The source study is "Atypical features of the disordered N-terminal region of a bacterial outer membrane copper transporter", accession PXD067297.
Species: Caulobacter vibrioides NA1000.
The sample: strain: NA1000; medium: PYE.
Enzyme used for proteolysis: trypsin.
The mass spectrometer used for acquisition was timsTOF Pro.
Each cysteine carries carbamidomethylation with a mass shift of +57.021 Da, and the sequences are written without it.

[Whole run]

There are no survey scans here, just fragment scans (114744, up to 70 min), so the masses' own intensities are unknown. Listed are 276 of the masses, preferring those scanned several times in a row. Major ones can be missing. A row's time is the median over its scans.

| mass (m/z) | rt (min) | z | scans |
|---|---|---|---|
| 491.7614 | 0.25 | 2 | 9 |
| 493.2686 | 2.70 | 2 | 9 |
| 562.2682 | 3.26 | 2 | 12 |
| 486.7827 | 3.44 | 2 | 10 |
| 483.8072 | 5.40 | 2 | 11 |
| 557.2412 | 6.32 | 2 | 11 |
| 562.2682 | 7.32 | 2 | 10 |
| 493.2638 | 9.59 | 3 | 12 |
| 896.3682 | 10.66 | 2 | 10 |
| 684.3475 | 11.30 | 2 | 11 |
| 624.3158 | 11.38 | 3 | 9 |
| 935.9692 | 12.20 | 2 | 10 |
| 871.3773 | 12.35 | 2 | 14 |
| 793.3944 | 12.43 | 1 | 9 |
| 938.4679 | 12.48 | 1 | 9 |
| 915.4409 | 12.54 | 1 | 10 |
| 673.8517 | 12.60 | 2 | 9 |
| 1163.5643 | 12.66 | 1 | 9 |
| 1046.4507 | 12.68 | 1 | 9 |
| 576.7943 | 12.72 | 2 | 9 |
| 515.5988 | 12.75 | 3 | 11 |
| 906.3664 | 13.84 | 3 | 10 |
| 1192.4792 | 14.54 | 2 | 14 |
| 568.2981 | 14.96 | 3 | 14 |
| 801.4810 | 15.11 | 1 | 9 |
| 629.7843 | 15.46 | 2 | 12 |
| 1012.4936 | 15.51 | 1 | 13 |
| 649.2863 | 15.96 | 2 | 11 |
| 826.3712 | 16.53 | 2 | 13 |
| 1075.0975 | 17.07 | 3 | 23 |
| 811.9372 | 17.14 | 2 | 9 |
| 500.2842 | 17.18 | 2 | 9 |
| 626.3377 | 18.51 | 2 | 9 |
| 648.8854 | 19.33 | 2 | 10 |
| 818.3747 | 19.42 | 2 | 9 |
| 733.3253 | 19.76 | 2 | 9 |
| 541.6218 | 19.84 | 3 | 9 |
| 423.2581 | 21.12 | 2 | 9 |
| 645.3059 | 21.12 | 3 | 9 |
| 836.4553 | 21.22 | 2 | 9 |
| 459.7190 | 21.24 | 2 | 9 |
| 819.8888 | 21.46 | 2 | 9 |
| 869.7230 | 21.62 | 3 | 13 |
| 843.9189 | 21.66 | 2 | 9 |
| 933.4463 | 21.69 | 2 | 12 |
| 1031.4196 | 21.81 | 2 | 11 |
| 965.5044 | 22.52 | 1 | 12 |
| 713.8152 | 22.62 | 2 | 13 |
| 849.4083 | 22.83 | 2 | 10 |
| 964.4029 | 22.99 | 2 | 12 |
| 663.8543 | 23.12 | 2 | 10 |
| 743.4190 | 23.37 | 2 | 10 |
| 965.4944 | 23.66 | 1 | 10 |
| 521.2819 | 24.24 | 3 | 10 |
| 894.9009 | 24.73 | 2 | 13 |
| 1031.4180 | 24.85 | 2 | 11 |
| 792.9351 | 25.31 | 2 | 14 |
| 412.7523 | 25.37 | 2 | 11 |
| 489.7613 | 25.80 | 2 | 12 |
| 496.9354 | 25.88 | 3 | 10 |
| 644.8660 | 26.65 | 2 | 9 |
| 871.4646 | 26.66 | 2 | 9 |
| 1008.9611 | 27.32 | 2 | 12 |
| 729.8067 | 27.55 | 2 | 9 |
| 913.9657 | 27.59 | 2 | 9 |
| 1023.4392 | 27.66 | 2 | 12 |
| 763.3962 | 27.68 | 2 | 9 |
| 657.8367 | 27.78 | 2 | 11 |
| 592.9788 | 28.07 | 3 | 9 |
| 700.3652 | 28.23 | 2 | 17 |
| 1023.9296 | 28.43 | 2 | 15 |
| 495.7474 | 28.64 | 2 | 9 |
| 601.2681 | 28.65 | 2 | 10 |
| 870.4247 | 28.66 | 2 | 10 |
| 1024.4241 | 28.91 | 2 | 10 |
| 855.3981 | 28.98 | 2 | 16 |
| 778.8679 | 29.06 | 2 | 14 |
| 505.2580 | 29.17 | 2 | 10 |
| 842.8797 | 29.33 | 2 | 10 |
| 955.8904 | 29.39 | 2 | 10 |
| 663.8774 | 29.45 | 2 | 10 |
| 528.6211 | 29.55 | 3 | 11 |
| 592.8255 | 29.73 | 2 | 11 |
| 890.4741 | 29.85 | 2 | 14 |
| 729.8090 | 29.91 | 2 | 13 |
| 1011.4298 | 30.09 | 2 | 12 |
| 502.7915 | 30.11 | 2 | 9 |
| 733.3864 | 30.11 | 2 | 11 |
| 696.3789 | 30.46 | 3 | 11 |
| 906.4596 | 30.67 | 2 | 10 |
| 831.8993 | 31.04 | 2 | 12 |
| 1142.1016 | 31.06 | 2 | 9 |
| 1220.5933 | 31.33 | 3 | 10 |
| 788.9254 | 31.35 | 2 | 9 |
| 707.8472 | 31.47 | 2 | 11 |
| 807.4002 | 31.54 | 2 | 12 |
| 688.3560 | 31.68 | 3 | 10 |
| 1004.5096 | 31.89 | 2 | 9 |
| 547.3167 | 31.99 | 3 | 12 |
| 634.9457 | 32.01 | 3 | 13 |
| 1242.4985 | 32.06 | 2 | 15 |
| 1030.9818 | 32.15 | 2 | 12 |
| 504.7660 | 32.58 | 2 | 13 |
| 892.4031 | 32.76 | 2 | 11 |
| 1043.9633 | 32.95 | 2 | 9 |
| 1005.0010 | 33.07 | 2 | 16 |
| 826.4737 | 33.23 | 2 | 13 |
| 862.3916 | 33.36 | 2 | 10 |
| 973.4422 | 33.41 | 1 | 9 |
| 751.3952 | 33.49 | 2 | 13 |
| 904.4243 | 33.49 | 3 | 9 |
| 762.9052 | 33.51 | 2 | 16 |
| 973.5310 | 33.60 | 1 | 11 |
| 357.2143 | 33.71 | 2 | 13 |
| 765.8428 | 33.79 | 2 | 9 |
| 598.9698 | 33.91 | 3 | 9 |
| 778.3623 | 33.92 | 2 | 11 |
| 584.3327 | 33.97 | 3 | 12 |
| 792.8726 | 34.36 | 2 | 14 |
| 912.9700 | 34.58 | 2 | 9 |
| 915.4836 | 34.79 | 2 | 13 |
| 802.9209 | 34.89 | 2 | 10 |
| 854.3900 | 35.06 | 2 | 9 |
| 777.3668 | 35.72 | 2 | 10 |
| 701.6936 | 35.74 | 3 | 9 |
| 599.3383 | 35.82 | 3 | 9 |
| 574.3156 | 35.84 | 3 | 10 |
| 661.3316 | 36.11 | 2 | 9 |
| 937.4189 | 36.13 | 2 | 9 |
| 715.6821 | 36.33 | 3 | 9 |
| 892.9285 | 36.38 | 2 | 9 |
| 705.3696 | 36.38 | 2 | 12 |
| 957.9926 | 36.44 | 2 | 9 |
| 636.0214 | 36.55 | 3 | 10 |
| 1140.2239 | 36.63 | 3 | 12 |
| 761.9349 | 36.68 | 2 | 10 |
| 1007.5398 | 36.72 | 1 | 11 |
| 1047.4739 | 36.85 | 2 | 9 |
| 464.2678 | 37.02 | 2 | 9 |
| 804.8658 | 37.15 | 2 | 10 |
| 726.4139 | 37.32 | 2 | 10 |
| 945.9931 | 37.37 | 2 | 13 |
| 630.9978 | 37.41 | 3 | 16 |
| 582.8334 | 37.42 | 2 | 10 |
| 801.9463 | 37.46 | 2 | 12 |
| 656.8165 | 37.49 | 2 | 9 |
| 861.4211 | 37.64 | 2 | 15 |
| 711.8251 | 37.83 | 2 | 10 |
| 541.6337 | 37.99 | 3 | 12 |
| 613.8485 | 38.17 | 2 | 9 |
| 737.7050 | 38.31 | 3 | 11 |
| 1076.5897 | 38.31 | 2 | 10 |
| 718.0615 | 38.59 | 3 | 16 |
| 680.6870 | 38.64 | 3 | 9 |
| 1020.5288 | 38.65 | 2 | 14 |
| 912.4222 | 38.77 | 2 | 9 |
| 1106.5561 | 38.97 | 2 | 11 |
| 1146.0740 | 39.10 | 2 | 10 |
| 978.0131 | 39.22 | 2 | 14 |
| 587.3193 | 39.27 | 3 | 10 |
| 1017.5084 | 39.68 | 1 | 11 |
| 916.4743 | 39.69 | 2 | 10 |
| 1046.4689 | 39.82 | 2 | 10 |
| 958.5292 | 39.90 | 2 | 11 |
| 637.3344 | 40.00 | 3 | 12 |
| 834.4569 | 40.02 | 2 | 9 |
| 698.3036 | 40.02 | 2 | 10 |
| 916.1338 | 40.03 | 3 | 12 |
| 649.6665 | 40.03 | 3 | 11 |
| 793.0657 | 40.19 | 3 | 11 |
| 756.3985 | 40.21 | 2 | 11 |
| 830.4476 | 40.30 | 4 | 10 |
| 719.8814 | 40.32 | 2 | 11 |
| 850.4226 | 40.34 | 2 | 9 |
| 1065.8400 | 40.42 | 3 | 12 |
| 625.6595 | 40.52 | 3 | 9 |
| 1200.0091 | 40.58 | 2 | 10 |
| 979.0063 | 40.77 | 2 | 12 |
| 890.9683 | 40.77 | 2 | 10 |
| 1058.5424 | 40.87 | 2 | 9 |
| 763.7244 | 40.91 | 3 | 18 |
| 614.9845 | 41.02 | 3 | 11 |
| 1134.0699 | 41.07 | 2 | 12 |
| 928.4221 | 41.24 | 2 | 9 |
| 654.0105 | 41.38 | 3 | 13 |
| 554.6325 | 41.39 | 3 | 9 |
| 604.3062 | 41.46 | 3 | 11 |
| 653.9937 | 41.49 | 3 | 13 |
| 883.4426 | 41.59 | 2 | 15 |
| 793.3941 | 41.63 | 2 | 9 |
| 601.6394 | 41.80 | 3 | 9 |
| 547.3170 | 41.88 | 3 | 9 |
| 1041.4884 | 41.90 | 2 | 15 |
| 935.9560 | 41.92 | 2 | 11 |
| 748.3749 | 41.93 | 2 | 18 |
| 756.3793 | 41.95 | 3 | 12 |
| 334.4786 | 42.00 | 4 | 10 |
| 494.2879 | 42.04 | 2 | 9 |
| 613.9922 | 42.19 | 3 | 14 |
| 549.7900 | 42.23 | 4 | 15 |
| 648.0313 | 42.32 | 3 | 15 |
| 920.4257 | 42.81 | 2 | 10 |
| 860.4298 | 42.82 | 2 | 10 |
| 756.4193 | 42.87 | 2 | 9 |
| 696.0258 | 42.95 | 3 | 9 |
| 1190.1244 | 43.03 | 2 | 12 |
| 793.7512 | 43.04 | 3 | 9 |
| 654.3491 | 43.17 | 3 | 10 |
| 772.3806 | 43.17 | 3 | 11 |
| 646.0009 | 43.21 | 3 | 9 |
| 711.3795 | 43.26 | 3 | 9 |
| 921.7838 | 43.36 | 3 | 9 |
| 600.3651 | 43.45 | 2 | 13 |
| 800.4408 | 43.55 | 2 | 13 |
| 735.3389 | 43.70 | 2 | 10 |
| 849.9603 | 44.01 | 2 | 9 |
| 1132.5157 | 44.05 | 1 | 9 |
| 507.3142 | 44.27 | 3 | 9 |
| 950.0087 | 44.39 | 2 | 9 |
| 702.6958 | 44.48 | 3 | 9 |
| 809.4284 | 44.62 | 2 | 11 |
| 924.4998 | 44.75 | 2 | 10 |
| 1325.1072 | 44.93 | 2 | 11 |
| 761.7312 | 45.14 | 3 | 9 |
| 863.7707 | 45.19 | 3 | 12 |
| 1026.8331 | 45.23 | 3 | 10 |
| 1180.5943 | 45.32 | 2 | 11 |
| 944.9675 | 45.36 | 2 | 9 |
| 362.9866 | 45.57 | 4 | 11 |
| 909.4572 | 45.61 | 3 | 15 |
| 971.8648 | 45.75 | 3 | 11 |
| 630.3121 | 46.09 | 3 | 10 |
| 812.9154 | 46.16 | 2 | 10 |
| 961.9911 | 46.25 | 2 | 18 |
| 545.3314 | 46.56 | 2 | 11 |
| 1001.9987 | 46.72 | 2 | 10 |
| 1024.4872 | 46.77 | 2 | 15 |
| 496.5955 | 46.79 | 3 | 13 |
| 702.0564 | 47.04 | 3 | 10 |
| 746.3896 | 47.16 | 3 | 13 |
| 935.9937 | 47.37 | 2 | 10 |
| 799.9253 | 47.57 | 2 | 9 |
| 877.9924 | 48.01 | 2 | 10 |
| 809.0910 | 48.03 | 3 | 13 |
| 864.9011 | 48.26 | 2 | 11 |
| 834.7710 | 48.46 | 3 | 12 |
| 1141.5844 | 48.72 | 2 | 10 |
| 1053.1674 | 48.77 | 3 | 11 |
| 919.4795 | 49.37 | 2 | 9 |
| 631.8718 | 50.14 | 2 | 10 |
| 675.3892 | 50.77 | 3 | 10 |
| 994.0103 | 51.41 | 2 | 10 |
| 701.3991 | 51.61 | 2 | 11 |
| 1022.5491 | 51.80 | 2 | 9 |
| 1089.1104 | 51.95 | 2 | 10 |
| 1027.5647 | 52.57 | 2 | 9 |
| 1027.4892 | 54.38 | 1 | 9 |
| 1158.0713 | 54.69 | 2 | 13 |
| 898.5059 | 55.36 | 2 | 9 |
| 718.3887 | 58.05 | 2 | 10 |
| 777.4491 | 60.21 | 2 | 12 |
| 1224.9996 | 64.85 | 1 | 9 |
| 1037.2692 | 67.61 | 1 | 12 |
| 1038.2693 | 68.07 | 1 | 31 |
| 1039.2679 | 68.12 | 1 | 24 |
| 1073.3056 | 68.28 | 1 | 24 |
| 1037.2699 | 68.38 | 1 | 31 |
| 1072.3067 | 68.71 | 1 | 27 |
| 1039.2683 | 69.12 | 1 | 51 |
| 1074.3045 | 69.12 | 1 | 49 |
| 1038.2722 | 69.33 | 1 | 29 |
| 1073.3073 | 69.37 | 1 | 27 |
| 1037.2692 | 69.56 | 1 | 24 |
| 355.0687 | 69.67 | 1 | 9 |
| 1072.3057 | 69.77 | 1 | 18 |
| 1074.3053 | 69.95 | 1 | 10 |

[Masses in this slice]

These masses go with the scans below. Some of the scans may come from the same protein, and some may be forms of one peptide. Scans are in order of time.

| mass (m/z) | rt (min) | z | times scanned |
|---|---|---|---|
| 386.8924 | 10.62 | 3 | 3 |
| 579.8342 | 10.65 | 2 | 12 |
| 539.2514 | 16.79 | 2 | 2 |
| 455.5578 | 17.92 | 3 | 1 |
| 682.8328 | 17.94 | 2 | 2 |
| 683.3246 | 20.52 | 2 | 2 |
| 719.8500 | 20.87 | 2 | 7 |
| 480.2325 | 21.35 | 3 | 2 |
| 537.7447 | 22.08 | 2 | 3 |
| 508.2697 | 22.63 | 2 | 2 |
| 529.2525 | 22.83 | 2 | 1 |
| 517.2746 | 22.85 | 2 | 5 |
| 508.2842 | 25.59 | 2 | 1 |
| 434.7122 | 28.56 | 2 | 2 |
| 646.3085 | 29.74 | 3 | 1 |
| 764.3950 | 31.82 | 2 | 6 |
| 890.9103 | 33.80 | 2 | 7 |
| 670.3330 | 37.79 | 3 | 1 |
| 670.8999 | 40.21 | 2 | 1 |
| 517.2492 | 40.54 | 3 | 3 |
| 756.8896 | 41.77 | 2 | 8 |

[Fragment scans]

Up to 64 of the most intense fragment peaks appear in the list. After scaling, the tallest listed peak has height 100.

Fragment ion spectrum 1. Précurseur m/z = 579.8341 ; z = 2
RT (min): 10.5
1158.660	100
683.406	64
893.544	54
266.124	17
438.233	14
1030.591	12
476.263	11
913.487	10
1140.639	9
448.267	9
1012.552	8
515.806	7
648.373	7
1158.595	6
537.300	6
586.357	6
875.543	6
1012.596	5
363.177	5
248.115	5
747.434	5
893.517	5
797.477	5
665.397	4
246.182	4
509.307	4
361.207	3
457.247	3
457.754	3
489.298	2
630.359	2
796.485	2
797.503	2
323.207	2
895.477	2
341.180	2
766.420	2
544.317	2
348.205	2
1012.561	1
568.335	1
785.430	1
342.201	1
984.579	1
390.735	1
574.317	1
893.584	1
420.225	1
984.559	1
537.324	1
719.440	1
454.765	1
Possible identities:
1. AGHPLPPKDVK, almost certain, 99%
Annotated peaks: y2 = 246.18, b3-H2O = 248.12, b3 = 266.12, int. PPK = 323.21, int. PKD = 341.18, y6++ = 342.20, y3 = 361.21, b4 = 363.18, b8-H2O++ = 390.74, int. PPKD = 438.23, a5 = 448.27, b9++ = 457.25, b5 = 476.26, y4 = 489.30, y9++ = 515.81, int. PPKDV = 537.30, y10++ = 544.32, y5-H2O = 568.34, y5 = 586.36, int. PLPPKD = 648.37, y6-H2O = 665.40, y6 = 683.41, y7 = 796.49, y8-H2O = 875.54, y8 = 893.54, b9-H2O = 895.48, b9 = 913.49, a10 = 984.56, b10 = 1012.56, y9-H2O = 1012.60, y9 = 1030.59, precursor = 1158.66

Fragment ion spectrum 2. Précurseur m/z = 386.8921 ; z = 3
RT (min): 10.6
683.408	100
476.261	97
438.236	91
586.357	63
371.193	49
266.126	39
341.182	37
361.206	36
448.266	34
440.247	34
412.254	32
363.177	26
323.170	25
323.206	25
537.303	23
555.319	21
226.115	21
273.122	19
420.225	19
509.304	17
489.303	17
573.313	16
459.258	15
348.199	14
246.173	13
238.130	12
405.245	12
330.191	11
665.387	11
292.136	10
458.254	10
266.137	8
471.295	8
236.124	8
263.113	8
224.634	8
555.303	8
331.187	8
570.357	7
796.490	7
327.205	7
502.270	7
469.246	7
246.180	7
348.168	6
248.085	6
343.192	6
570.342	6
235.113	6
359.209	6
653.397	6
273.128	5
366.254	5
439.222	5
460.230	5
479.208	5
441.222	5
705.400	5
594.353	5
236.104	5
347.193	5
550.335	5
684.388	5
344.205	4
The same neutral mass as scan 1, at another charge and at about the same time. Shared peaks include that scan's b4, b5, y2, y3, y4, y5, y6 and y7.
Possible identities:
1. AGHPLPPKDVK, almost certain, 99%
Annotated peaks: a3 = 238.13, y2 = 246.18, b3 = 266.13, int. PPK = 323.21, int. PKD = 341.18, y3-H2O = 343.19, y9+++ = 344.21, y3 = 361.21, b4 = 363.18, int. PPKD = 438.24, int. PKDV = 440.25, a5 = 448.27, b5-H2O = 458.25, y4-H2O = 471.30, b5 = 476.26, y4 = 489.30, int. PPKDV = 537.30, b6-H2O = 555.30, b6 = 573.31, y5 = 586.36, y6 = 683.41, y7 = 796.49

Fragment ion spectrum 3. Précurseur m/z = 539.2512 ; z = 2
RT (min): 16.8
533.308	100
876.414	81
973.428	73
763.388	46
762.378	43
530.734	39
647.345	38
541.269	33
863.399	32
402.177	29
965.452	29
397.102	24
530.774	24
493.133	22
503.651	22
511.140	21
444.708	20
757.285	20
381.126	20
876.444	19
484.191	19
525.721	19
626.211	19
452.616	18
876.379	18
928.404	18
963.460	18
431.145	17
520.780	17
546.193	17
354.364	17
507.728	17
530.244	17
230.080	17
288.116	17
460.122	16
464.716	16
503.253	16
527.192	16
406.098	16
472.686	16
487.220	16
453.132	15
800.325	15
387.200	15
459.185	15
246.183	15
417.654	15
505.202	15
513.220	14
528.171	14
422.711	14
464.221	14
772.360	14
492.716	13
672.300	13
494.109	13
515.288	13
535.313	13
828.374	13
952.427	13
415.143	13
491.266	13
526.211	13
Possible identities:
1. NSNDNPW(kyn)VK, highly likely, 85%
Annotated peaks: y2 = 246.18, int. PW(kyn)V = 387.20, int. NPW(kyn) = 402.18, b4 = 431.15, b5-H2O = 527.19, b5-NH3 = 528.17, precursor-H2O++ = 530.24, precursor-NH3++ = 530.73, y4 = 533.31, y5 = 647.35, y6 = 762.38, y7 = 876.41, y8 = 963.46

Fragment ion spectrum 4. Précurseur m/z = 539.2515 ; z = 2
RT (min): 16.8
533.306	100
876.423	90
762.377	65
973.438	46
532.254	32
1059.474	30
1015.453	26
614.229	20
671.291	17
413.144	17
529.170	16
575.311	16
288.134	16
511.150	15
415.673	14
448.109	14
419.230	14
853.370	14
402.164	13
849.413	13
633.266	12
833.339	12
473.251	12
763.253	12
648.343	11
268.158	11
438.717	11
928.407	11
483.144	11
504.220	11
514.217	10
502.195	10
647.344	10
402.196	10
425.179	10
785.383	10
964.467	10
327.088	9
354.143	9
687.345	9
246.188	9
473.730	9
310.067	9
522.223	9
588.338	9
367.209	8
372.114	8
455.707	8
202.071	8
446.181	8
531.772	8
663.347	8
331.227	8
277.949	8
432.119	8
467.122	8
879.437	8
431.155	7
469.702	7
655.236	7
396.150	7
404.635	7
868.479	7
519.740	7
Same precursor as scan 3 and at about the same time. Shared peaks include that scan's b4, y4, y5, y6 and y7.
Possible identities:
1. NSNDNPW(kyn)VK, highly likely, 85%
Annotated peaks: a3 = 288.13, b4-H2O = 413.14, y3-NH3 = 419.23, b4 = 431.16, y7++ = 438.72, y4 = 533.31, y5 = 647.34, y6 = 762.38, y7 = 876.42

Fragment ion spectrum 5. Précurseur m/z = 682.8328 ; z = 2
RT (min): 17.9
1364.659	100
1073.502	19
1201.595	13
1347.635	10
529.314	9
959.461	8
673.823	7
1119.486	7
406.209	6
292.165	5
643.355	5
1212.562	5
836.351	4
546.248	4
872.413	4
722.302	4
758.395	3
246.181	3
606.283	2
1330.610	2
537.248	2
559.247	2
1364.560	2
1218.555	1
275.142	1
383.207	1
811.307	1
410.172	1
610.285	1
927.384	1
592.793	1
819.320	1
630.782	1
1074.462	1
Possible identities:
1. YKNSNDNPWVK, almost certain, 99%
Annotated peaks: y2 = 246.18, b2-NH3 = 275.14, b2 = 292.17, int. PWV = 383.21, b3 = 406.21, b7-NH3++ = 410.17, y4 = 529.31, y9++ = 537.25, y10-NH3++ = 592.79, y5 = 643.36, precursor-H2O++ = 673.82, b6 = 722.30, b7-NH3 = 819.32, b7 = 836.35, y8 = 959.46, y9 = 1073.50, b9 = 1119.49, y10 = 1201.60, b10 = 1218.56, precursor = 1364.66

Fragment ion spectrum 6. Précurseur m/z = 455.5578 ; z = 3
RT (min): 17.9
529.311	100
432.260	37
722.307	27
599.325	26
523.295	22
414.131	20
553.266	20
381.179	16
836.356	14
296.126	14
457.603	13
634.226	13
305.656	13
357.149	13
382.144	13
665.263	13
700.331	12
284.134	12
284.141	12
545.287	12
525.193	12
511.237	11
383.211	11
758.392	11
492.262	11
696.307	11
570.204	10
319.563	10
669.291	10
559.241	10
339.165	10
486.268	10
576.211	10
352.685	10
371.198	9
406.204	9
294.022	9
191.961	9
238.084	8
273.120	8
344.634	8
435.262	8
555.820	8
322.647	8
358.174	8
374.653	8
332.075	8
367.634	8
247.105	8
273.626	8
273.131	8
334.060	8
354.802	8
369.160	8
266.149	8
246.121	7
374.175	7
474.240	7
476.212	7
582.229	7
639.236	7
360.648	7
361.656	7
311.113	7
Same neutral mass as scan 5, at another charge and at about the same time. Recurring here: that scan's b3, b6, b7 and y4.
Possible identities:
1. YKNSNDNPWVK, almost certain, 99%
Annotated peaks: b6++ = 361.66, b3 = 406.20, y3 = 432.26, b4-NH3 = 476.21, y4 = 529.31, b6 = 722.31, y6 = 758.39, b7 = 836.36

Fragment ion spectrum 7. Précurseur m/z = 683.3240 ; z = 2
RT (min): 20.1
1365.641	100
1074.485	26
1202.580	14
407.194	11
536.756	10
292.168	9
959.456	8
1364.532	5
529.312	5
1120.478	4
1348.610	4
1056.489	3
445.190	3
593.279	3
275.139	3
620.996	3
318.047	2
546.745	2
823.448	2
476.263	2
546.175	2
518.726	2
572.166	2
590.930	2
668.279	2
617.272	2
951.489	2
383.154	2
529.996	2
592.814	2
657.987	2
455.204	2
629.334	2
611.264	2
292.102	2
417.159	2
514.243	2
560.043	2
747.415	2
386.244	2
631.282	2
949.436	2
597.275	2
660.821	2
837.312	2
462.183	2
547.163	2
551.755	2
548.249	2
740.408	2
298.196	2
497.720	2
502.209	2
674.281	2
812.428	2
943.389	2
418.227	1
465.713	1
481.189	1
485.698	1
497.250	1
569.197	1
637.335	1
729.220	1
Against scan 5, this peptide measures about 0.98 Da heavier. Recurring here: scan 5's b2, y4 and y8. Shifted by that mass: that scan's b3 to 407.19, b9 to 1120.48, y9 to 1074.49, y10 to 1202.58.
Possible identities:
1. YKN(deam)SNDNPWVK, almost certain, 99%
Annotated peaks: b2-NH3 = 275.14, b2 = 292.17, b3 = 407.19, int. NPWV = 497.25, y4 = 529.31, y10-NH3++ = 593.28, y8 = 959.46, y9-H2O = 1056.49, y9 = 1074.49, b9 = 1120.48, y10 = 1202.58, precursor = 1365.64

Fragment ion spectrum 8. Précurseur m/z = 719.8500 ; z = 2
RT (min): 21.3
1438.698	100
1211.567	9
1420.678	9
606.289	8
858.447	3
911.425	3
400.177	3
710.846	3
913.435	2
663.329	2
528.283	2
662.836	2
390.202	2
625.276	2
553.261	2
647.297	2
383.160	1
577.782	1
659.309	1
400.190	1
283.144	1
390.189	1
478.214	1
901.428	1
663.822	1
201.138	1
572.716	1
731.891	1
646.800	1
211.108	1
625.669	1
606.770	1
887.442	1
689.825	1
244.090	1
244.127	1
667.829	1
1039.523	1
Possible identities:
1. NLGDKGGPFYNEK, almost certain, 99%
Annotated peaks: b2-NH3 = 211.11, b4-NH3 = 383.16, y6-H2O++ = 390.19, y3 = 390.20, b4 = 400.18, b5 = 528.28, y4 = 553.26, y10++ = 577.78, y11++ = 606.29, b12++ = 646.80, b12++ iso1 = 647.30, y12++ = 662.84, precursor-H2O++ = 710.85, y8 = 911.43, y9 = 1039.52, y11 = 1211.57, precursor = 1438.70

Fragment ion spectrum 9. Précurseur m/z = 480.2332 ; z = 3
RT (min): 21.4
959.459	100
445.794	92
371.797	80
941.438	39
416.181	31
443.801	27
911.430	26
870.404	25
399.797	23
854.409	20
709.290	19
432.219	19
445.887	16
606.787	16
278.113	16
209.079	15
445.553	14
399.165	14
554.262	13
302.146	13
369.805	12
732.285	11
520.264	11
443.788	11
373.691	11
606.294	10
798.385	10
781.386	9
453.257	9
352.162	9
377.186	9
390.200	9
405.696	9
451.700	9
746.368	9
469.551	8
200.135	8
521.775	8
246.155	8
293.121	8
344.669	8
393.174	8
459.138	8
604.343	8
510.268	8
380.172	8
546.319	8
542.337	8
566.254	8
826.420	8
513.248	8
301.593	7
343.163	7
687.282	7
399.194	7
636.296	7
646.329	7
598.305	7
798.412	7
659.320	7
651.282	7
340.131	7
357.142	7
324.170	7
Same neutral mass as scan 8, at another charge and at about the same time. Recurring here: that scan's y3, y8 and y11++.
Possible identities:
1. NLGDKGGPFYNEK, highly likely, 90%
Annotated peaks: y3 = 390.20, y6++ = 399.19, b5-H2O = 510.27, y9++ = 520.26, y11++ = 606.29, y7 = 854.41, y8 = 911.43

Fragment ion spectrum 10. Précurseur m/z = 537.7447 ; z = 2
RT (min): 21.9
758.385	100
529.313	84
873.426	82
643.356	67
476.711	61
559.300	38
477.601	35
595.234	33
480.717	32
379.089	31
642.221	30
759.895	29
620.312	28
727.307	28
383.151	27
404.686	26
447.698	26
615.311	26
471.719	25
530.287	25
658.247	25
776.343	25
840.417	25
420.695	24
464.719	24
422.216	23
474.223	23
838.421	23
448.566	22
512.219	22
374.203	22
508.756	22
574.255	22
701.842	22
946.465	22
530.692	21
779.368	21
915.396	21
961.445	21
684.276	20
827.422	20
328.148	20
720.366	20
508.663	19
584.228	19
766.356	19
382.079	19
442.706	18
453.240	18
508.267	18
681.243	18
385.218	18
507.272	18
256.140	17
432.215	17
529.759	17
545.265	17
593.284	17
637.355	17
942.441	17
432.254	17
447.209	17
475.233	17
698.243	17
Compared with scan 6, the neutral mass is about 290.18 Da lighter. Recurring here: scan 6's y3, y4 and y6.
Possible identities:
1. N(deam)SNDNPWVK, about even, 60%
2. NSN(deam)DNPWVK, about even, 40%
Annotated peaks (first sequence): y3 = 432.25, y8-NH3++ = 471.72, y4 = 529.31, y5 = 643.36, y6 = 758.39, y8-NH3 = 942.44

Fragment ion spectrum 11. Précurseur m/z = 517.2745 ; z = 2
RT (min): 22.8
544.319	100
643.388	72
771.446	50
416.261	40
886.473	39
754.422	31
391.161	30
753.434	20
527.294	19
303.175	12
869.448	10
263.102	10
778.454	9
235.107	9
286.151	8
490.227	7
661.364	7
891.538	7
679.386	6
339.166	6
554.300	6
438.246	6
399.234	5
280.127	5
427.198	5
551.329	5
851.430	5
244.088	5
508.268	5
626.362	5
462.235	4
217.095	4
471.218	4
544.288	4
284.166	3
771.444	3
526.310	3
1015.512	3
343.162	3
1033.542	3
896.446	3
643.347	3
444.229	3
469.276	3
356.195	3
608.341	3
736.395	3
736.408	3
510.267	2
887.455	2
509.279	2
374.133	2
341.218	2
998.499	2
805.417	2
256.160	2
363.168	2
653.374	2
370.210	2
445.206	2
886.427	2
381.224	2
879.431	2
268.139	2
Possible identities:
1. FDQVQLQR, almost certain, 99%
Annotated peaks: a2 = 235.11, b2 = 263.10, y2-NH3 = 286.15, y2 = 303.18, int. VQL = 341.22, int. DQV = 343.16, a3 = 363.17, int. QLQ = 370.21, b3-NH3 = 374.13, b3 = 391.16, y3-NH3 = 399.23, y3 = 416.26, a4 = 462.24, int. QVQL = 469.28, int. DQVQ = 471.22, b4 = 490.23, precursor-H2O++ = 508.27, y4-H2O = 526.31, y4-NH3 = 527.29, y4 = 544.32, y5-NH3 = 626.36, y5 = 643.39, y6-NH3 = 754.42, y6 = 771.45, y7-NH3 = 869.45, y7 = 886.47, precursor = 1033.54
Probable co-eluting peptide: AALVQIGPHK, charge 2, m/z 517.31; its peaks: y3 = 381.22, y4 = 438.25, y5 = 551.33, y6 = 679.39, y7 = 778.45, y8 = 891.54

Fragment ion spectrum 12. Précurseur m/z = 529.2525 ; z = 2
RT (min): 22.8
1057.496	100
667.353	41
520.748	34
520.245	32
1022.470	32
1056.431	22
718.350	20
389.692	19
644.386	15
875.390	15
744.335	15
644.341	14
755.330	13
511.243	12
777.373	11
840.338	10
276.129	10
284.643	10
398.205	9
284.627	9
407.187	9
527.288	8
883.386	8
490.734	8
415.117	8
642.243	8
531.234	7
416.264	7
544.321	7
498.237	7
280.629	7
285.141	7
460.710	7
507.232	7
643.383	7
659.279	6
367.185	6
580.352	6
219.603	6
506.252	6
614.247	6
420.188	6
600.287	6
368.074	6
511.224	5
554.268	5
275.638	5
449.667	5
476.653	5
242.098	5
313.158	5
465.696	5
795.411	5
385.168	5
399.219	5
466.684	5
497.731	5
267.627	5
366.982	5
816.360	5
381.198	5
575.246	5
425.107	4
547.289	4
Possible identities: no peptide assigned

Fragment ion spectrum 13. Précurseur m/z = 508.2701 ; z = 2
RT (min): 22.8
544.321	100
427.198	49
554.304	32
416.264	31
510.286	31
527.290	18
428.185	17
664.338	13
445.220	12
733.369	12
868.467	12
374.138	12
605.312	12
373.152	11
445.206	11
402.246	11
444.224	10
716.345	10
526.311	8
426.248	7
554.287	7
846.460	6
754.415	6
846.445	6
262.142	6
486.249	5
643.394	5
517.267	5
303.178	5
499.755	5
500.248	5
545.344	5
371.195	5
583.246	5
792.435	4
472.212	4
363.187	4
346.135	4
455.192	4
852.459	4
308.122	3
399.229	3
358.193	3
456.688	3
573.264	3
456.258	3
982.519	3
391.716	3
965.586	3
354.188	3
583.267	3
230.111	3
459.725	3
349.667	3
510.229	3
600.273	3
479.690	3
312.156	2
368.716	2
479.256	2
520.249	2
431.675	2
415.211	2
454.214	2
Relative to scan 11, the neutral mass is about 18.01 Da lighter. The peaks in common include that scan's y2, y3, y4 and y5. Shifted by that mass: scan 11's b3 to 373.15, y7 to 868.47.
Possible identities:
1. FD(-h2o)QVQLQR, highly likely, 90%
Annotated peaks: y2 = 303.18, b3 = 373.15, y3 = 416.26, b4-H2O = 454.21, b4-NH3 = 455.19, precursor-NH3++ = 499.76, y4-H2O = 526.31, y4-NH3 = 527.29, y4 = 544.32, b5-NH3 = 583.25, b5 = 600.27, y5 = 643.39, y6-NH3 = 754.42, y7 = 868.47

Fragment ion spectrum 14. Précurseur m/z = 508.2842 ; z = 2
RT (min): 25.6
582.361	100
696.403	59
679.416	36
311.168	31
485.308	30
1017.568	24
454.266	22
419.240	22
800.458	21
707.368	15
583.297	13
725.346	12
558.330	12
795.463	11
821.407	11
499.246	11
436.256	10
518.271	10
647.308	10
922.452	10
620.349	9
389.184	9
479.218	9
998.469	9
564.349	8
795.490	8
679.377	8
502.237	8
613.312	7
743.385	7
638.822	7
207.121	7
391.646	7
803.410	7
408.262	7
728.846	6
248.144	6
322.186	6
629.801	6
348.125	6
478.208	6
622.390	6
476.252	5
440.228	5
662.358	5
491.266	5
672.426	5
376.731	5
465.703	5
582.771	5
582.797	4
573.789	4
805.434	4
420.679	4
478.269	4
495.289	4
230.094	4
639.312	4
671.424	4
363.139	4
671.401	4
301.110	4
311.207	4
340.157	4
Possible identities:
1. GYVNPPAGLK, highly likely, 90%
Annotated peaks: int. PPAGL = 436.26, y5 = 485.31, y6 = 582.36, y7-NH3 = 679.38, y7 = 696.40, y8 = 795.46

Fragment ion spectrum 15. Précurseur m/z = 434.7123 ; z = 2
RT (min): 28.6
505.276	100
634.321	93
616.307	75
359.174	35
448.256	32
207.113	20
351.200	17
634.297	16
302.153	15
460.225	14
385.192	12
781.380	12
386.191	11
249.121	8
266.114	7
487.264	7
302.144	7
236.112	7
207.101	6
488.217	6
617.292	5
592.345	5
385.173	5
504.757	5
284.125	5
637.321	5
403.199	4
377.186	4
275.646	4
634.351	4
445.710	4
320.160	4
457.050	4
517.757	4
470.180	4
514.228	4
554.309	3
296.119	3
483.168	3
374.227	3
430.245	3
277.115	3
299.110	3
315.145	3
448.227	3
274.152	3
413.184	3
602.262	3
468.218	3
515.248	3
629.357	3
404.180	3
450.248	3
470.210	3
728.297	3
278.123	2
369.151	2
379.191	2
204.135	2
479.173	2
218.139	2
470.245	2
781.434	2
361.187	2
Possible identities:
1. SFEGPFGK, almost certain, 99%
Annotated peaks: y2 = 204.14, a2 = 207.11, int. EGP-H2O = 266.11, int. EGP = 284.13, int. GPF = 302.15, y3 = 351.20, int. GPFG = 359.17, y4-H2O = 430.25, y4 = 448.26, y5 = 505.28, y6-H2O = 616.31, y6-NH3 = 617.29, y6 = 634.32, y7 = 781.38

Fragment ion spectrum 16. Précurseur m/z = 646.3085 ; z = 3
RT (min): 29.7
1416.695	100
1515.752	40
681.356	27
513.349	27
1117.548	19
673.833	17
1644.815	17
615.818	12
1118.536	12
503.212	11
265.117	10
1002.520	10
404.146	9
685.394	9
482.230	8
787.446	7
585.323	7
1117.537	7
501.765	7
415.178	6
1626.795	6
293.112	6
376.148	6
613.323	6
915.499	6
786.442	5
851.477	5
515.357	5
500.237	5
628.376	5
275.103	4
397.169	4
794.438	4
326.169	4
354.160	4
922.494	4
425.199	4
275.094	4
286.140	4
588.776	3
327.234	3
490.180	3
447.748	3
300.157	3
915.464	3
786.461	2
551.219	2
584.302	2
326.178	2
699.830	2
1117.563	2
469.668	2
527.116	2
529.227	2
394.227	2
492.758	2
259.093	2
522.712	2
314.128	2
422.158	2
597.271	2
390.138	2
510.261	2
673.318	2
Possible identities:
1. EYEVADIDSETGDPIKR, almost certain, 99%
Annotated peaks: a2 = 265.12, b2-H2O = 275.10, int. VAD = 286.14, b2 = 293.11, int. EVA = 300.16, int. DPI = 326.17, b3-H2O = 404.15, int. EVAD = 415.18, b3 = 422.16, y9-H2O++ = 492.76, y9++ = 501.77, b4-H2O = 503.21, y4 = 513.35, y11++ = 615.82, y5 = 628.38, y6 = 685.39, y7 = 786.44, y8 = 915.50, y9 = 1002.52, y10 = 1117.55, y13 = 1416.70, y14 = 1515.75, y15-H2O = 1626.80, y15 = 1644.82

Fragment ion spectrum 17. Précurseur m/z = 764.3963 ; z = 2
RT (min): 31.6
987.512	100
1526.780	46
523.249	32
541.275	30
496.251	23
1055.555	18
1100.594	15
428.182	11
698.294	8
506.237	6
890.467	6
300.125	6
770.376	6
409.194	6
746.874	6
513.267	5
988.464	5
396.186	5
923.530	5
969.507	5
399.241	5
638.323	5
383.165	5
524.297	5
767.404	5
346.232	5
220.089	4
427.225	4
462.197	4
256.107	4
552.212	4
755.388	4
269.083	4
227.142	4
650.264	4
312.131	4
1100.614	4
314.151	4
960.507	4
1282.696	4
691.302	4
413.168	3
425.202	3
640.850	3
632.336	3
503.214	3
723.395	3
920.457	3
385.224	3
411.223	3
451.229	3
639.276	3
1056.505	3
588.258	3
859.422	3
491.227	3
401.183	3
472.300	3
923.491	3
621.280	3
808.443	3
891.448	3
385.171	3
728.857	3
Possible identities:
1. GANGGALPPDM(ox)SLLAK, highly likely, 90%
Annotated peaks: b4 = 300.13, b6 = 428.18, b7-H2O = 523.25, b7 = 541.28, b8 = 638.32, precursor-H2O++ = 755.39, y8 = 890.47, y9-H2O = 969.51, y9 = 987.51, y10 = 1100.59

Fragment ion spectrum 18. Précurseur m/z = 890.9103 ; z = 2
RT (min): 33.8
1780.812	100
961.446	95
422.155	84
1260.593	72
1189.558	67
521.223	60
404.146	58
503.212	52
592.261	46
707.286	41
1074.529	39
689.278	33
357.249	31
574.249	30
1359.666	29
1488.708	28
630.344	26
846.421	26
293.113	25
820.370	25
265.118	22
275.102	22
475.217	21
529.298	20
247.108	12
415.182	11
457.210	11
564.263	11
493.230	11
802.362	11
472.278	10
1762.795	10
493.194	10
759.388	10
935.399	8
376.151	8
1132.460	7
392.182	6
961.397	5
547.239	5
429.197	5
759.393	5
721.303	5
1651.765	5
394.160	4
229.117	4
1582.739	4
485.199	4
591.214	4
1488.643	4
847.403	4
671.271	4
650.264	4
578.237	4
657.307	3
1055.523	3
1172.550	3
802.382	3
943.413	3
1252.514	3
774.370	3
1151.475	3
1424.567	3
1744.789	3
Relative to scan 16, the neutral mass is about 156.10 Da lighter. The peaks in common include that scan's b2 and b3. Shifted by that mass: that scan's y4 to 357.25 (y3 here), y5 to 472.28 (y4 here), y6 to 529.30 (y5 here), y7 to 630.34 (y6 here), y8 to 759.39 (y7 here).
Possible identities:
1. EYEVADIDSETGDPIK, almost certain, 99%
Annotated peaks: int. EV = 229.12, a2 = 265.12, b2-H2O = 275.10, b2 = 293.11, y3 = 357.25, int. YEV = 392.18, a3 = 394.16, b3-H2O = 404.15, int. EVAD = 415.18, b3 = 422.16, y4 = 472.28, a4 = 493.23, b4-H2O = 503.21, b4 = 521.22, y5 = 529.30, a5 = 564.26, b5-H2O = 574.25, b5 = 592.26, y6 = 630.34, b6-H2O = 689.28, b6 = 707.29, y7 = 759.39, b7-H2O = 802.36, b7 = 820.37, y8 = 846.42, b8 = 935.40, y9 = 961.45, y10 = 1074.53, b10 = 1151.48, y11 = 1189.56, b11 = 1252.51, y12 = 1260.59, y13 = 1359.67, b13 = 1424.57, y14 = 1488.71, y15 = 1651.77, precursor = 1780.81

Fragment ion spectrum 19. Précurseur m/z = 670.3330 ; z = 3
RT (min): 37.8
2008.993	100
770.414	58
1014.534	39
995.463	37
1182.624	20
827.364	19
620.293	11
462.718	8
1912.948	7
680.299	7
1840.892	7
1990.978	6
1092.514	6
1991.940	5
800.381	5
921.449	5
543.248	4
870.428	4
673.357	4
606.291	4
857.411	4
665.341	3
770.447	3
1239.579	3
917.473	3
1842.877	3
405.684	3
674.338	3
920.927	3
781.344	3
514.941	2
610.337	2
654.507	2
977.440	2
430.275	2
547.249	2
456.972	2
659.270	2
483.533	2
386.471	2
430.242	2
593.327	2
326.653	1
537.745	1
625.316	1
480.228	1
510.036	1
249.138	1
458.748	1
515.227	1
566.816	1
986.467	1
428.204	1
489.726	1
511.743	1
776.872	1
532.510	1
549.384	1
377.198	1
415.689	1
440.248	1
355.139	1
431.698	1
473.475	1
Possible identities:
1. PATSADHFPAPFPNEIAAR, almost certain, 99%
Annotated peaks: y7-NH3++ = 377.20, y4 = 430.28, b9++ = 462.72, b11-H2O++ = 537.75, b6 = 543.25, b12++ = 620.29, y12++ = 665.34, y6 = 673.36, b7 = 680.30, y7 = 770.41, b15-H2O++ = 781.34, b8 = 827.36, y16++ = 870.43, y8 = 917.47, b10-H2O = 977.44, b10 = 995.46, y9 = 1014.53, b11 = 1092.51, y11 = 1182.62, b12 = 1239.58, y17 = 1840.89, precursor = 2008.99

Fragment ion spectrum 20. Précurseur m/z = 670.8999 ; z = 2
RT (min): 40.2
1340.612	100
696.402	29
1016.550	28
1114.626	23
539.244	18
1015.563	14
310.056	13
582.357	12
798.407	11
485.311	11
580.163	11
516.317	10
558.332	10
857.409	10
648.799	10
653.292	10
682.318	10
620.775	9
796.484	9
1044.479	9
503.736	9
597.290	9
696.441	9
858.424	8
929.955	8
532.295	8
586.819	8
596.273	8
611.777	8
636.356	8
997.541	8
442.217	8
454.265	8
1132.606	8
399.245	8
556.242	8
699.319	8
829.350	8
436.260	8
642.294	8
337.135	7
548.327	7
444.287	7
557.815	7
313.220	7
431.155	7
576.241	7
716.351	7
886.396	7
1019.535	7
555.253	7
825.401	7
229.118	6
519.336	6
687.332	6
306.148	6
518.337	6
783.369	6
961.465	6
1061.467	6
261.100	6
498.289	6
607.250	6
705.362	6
Compared with scan 14, the neutral mass is about 325.23 Da heavier. The peaks in common include that scan's y5, y6 and y7.
Possible identities:
1. LLVGYVNPPAGLK, highly likely, 90%
Annotated peaks: y5 = 485.31, y11++ = 557.82, y6 = 582.36, y7 = 696.40, y10 = 1015.56, y11 = 1114.63

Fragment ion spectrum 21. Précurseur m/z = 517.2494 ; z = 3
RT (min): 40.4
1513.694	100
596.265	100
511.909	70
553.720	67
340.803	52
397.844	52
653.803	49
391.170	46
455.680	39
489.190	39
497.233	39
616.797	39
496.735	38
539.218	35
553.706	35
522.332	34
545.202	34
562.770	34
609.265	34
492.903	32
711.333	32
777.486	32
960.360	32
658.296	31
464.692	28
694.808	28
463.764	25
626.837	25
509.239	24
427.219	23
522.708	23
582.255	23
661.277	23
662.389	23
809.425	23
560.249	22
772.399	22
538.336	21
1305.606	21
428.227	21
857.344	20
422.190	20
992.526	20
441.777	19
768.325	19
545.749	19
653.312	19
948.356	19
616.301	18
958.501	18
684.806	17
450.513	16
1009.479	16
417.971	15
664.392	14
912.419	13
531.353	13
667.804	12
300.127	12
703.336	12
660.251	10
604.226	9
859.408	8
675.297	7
Possible identities:
1. GANGGALPPDMSLLAK, carrying a calcium ion in place of two protons (+37.947 Da) at an undetermined site, about even, 40%
Annotated peaks: b4 = 300.13, y9-NH3++ = 496.74, y9-NH3++ iso1 = 497.23, y5 = 531.35, y12-H2O++ = 616.80, y6 = 662.39, y14++ = 711.33, y8 = 912.42, y9 = 1009.48

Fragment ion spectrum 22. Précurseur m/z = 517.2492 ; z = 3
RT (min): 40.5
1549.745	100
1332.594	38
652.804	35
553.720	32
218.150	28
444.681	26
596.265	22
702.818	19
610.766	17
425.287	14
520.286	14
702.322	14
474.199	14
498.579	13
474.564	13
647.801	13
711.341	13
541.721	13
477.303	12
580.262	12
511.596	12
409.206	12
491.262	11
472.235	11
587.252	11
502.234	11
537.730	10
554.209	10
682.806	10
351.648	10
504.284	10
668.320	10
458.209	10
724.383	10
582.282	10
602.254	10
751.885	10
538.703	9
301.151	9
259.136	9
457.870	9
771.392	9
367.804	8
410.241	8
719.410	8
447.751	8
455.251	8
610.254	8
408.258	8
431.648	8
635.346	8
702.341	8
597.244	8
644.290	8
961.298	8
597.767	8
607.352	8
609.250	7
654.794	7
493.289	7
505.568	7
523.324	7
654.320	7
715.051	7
Possible identities:
1. GANGGALPPDMSLLAK plus a calcium ion in place of two protons (+37.947 Da), site not determined, less likely, 25%
Annotated peaks: y2 = 218.15, y14+++ = 474.56, y13++ = 654.32, y14-H2O++ = 702.34, y14-NH3++ = 702.82, y14++ = 711.34, b14 = 1332.59, precursor = 1549.75

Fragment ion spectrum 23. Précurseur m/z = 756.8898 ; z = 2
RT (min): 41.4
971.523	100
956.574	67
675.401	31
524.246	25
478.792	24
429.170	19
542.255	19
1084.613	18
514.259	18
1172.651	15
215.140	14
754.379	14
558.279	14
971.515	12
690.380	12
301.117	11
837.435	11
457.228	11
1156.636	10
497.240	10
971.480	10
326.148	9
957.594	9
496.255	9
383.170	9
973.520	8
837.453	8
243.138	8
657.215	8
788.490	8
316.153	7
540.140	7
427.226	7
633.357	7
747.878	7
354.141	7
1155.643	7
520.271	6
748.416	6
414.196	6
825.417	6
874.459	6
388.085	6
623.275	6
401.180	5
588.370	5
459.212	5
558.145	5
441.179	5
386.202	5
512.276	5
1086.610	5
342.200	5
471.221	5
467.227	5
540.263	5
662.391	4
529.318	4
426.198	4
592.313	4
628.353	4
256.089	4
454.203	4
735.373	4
Possible identities:
1. GAN(deam)GGALPPDMSLLAK, highly likely, 85%
Annotated peaks: b4 = 301.12, a6 = 401.18, b6 = 429.17, int. PPDM = 441.18, a7 = 514.26, b7-H2O = 524.25, b7 = 542.26, y6 = 662.39, precursor-H2O++ = 747.88, y8 = 874.46, y9 = 971.52, y10 = 1084.61, y11 = 1155.64

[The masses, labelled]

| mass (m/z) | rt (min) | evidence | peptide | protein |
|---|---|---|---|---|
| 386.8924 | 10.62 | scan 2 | AGHPLPPKDVK | Cytochrome c1 (A0A0H3C704) |
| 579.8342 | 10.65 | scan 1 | AGHPLPPKDVK | Cytochrome c1 (A0A0H3C704) |
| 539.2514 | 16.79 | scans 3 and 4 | NSNDNPW(kyn)VK | Cytochrome c1 (A0A0H3C704) |
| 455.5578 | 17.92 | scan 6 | YKNSNDNPWVK | Cytochrome c1 (A0A0H3C704) |
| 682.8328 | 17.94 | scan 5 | YKNSNDNPWVK | Cytochrome c1 (A0A0H3C704) |
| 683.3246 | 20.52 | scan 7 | YKN(deam)SNDNPWVK | Cytochrome c1 (A0A0H3C704) |
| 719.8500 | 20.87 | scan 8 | NLGDKGGPFYNEK | Cytochrome c1 (A0A0H3C704) |
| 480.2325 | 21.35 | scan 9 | NLGDKGGPFYNEK | Cytochrome c1 (A0A0H3C704) |
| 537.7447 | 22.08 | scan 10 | N(deam)SNDNPWVK (site uncertain) | Cytochrome c1 (A0A0H3C704) |
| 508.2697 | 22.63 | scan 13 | FD(-h2o)QVQLQR | Cytochrome c1 (A0A0H3C704) |
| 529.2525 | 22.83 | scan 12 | not assigned | - |
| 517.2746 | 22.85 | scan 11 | FDQVQLQR | Cytochrome c1 (A0A0H3C704) |
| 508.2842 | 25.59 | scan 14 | GYVNPPAGLK | Cytochrome c1 (A0A0H3C704) |
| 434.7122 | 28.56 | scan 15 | SFEGPFGK | Cytochrome c1 (A0A0H3C704) |
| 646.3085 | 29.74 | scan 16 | EYEVADIDSETGDPIKR | Cytochrome c1 (A0A0H3C704) |
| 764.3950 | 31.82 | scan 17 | GANGGALPPDM(ox)SLLAK | Cytochrome c1 (A0A0H3C704) |
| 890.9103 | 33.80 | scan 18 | EYEVADIDSETGDPIK | Cytochrome c1 (A0A0H3C704) |
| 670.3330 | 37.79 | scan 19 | PATSADHFPAPFPNEIAAR | Cytochrome c1 (A0A0H3C704) |
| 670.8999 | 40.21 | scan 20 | LLVGYVNPPAGLK | Cytochrome c1 (A0A0H3C704) |
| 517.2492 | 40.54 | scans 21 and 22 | GANGGALPPDMSLLAK with a calcium ion in place of two protons (+37.947 Da) (unlocalised) (only a guess) | Cytochrome c1 (A0A0H3C704), if the peptide is right |
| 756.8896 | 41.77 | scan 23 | GAN(deam)GGALPPDMSLLAK | Cytochrome c1 (A0A0H3C704) |

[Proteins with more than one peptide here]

- Scans 1, 2, 3, 4, 5, 6, 7, 8, 9, 10, 11, 13, 14, 15, 16, 17, 18, 19, 20 and 23: 12 peptides of Cytochrome c1 (CCNA_00507, A0A0H3C704). These scans cover residues 23-33, 35-50, 72-95, 100-151 and 163-175 of its 281 residues. Scans 21 and 22 may belong here too.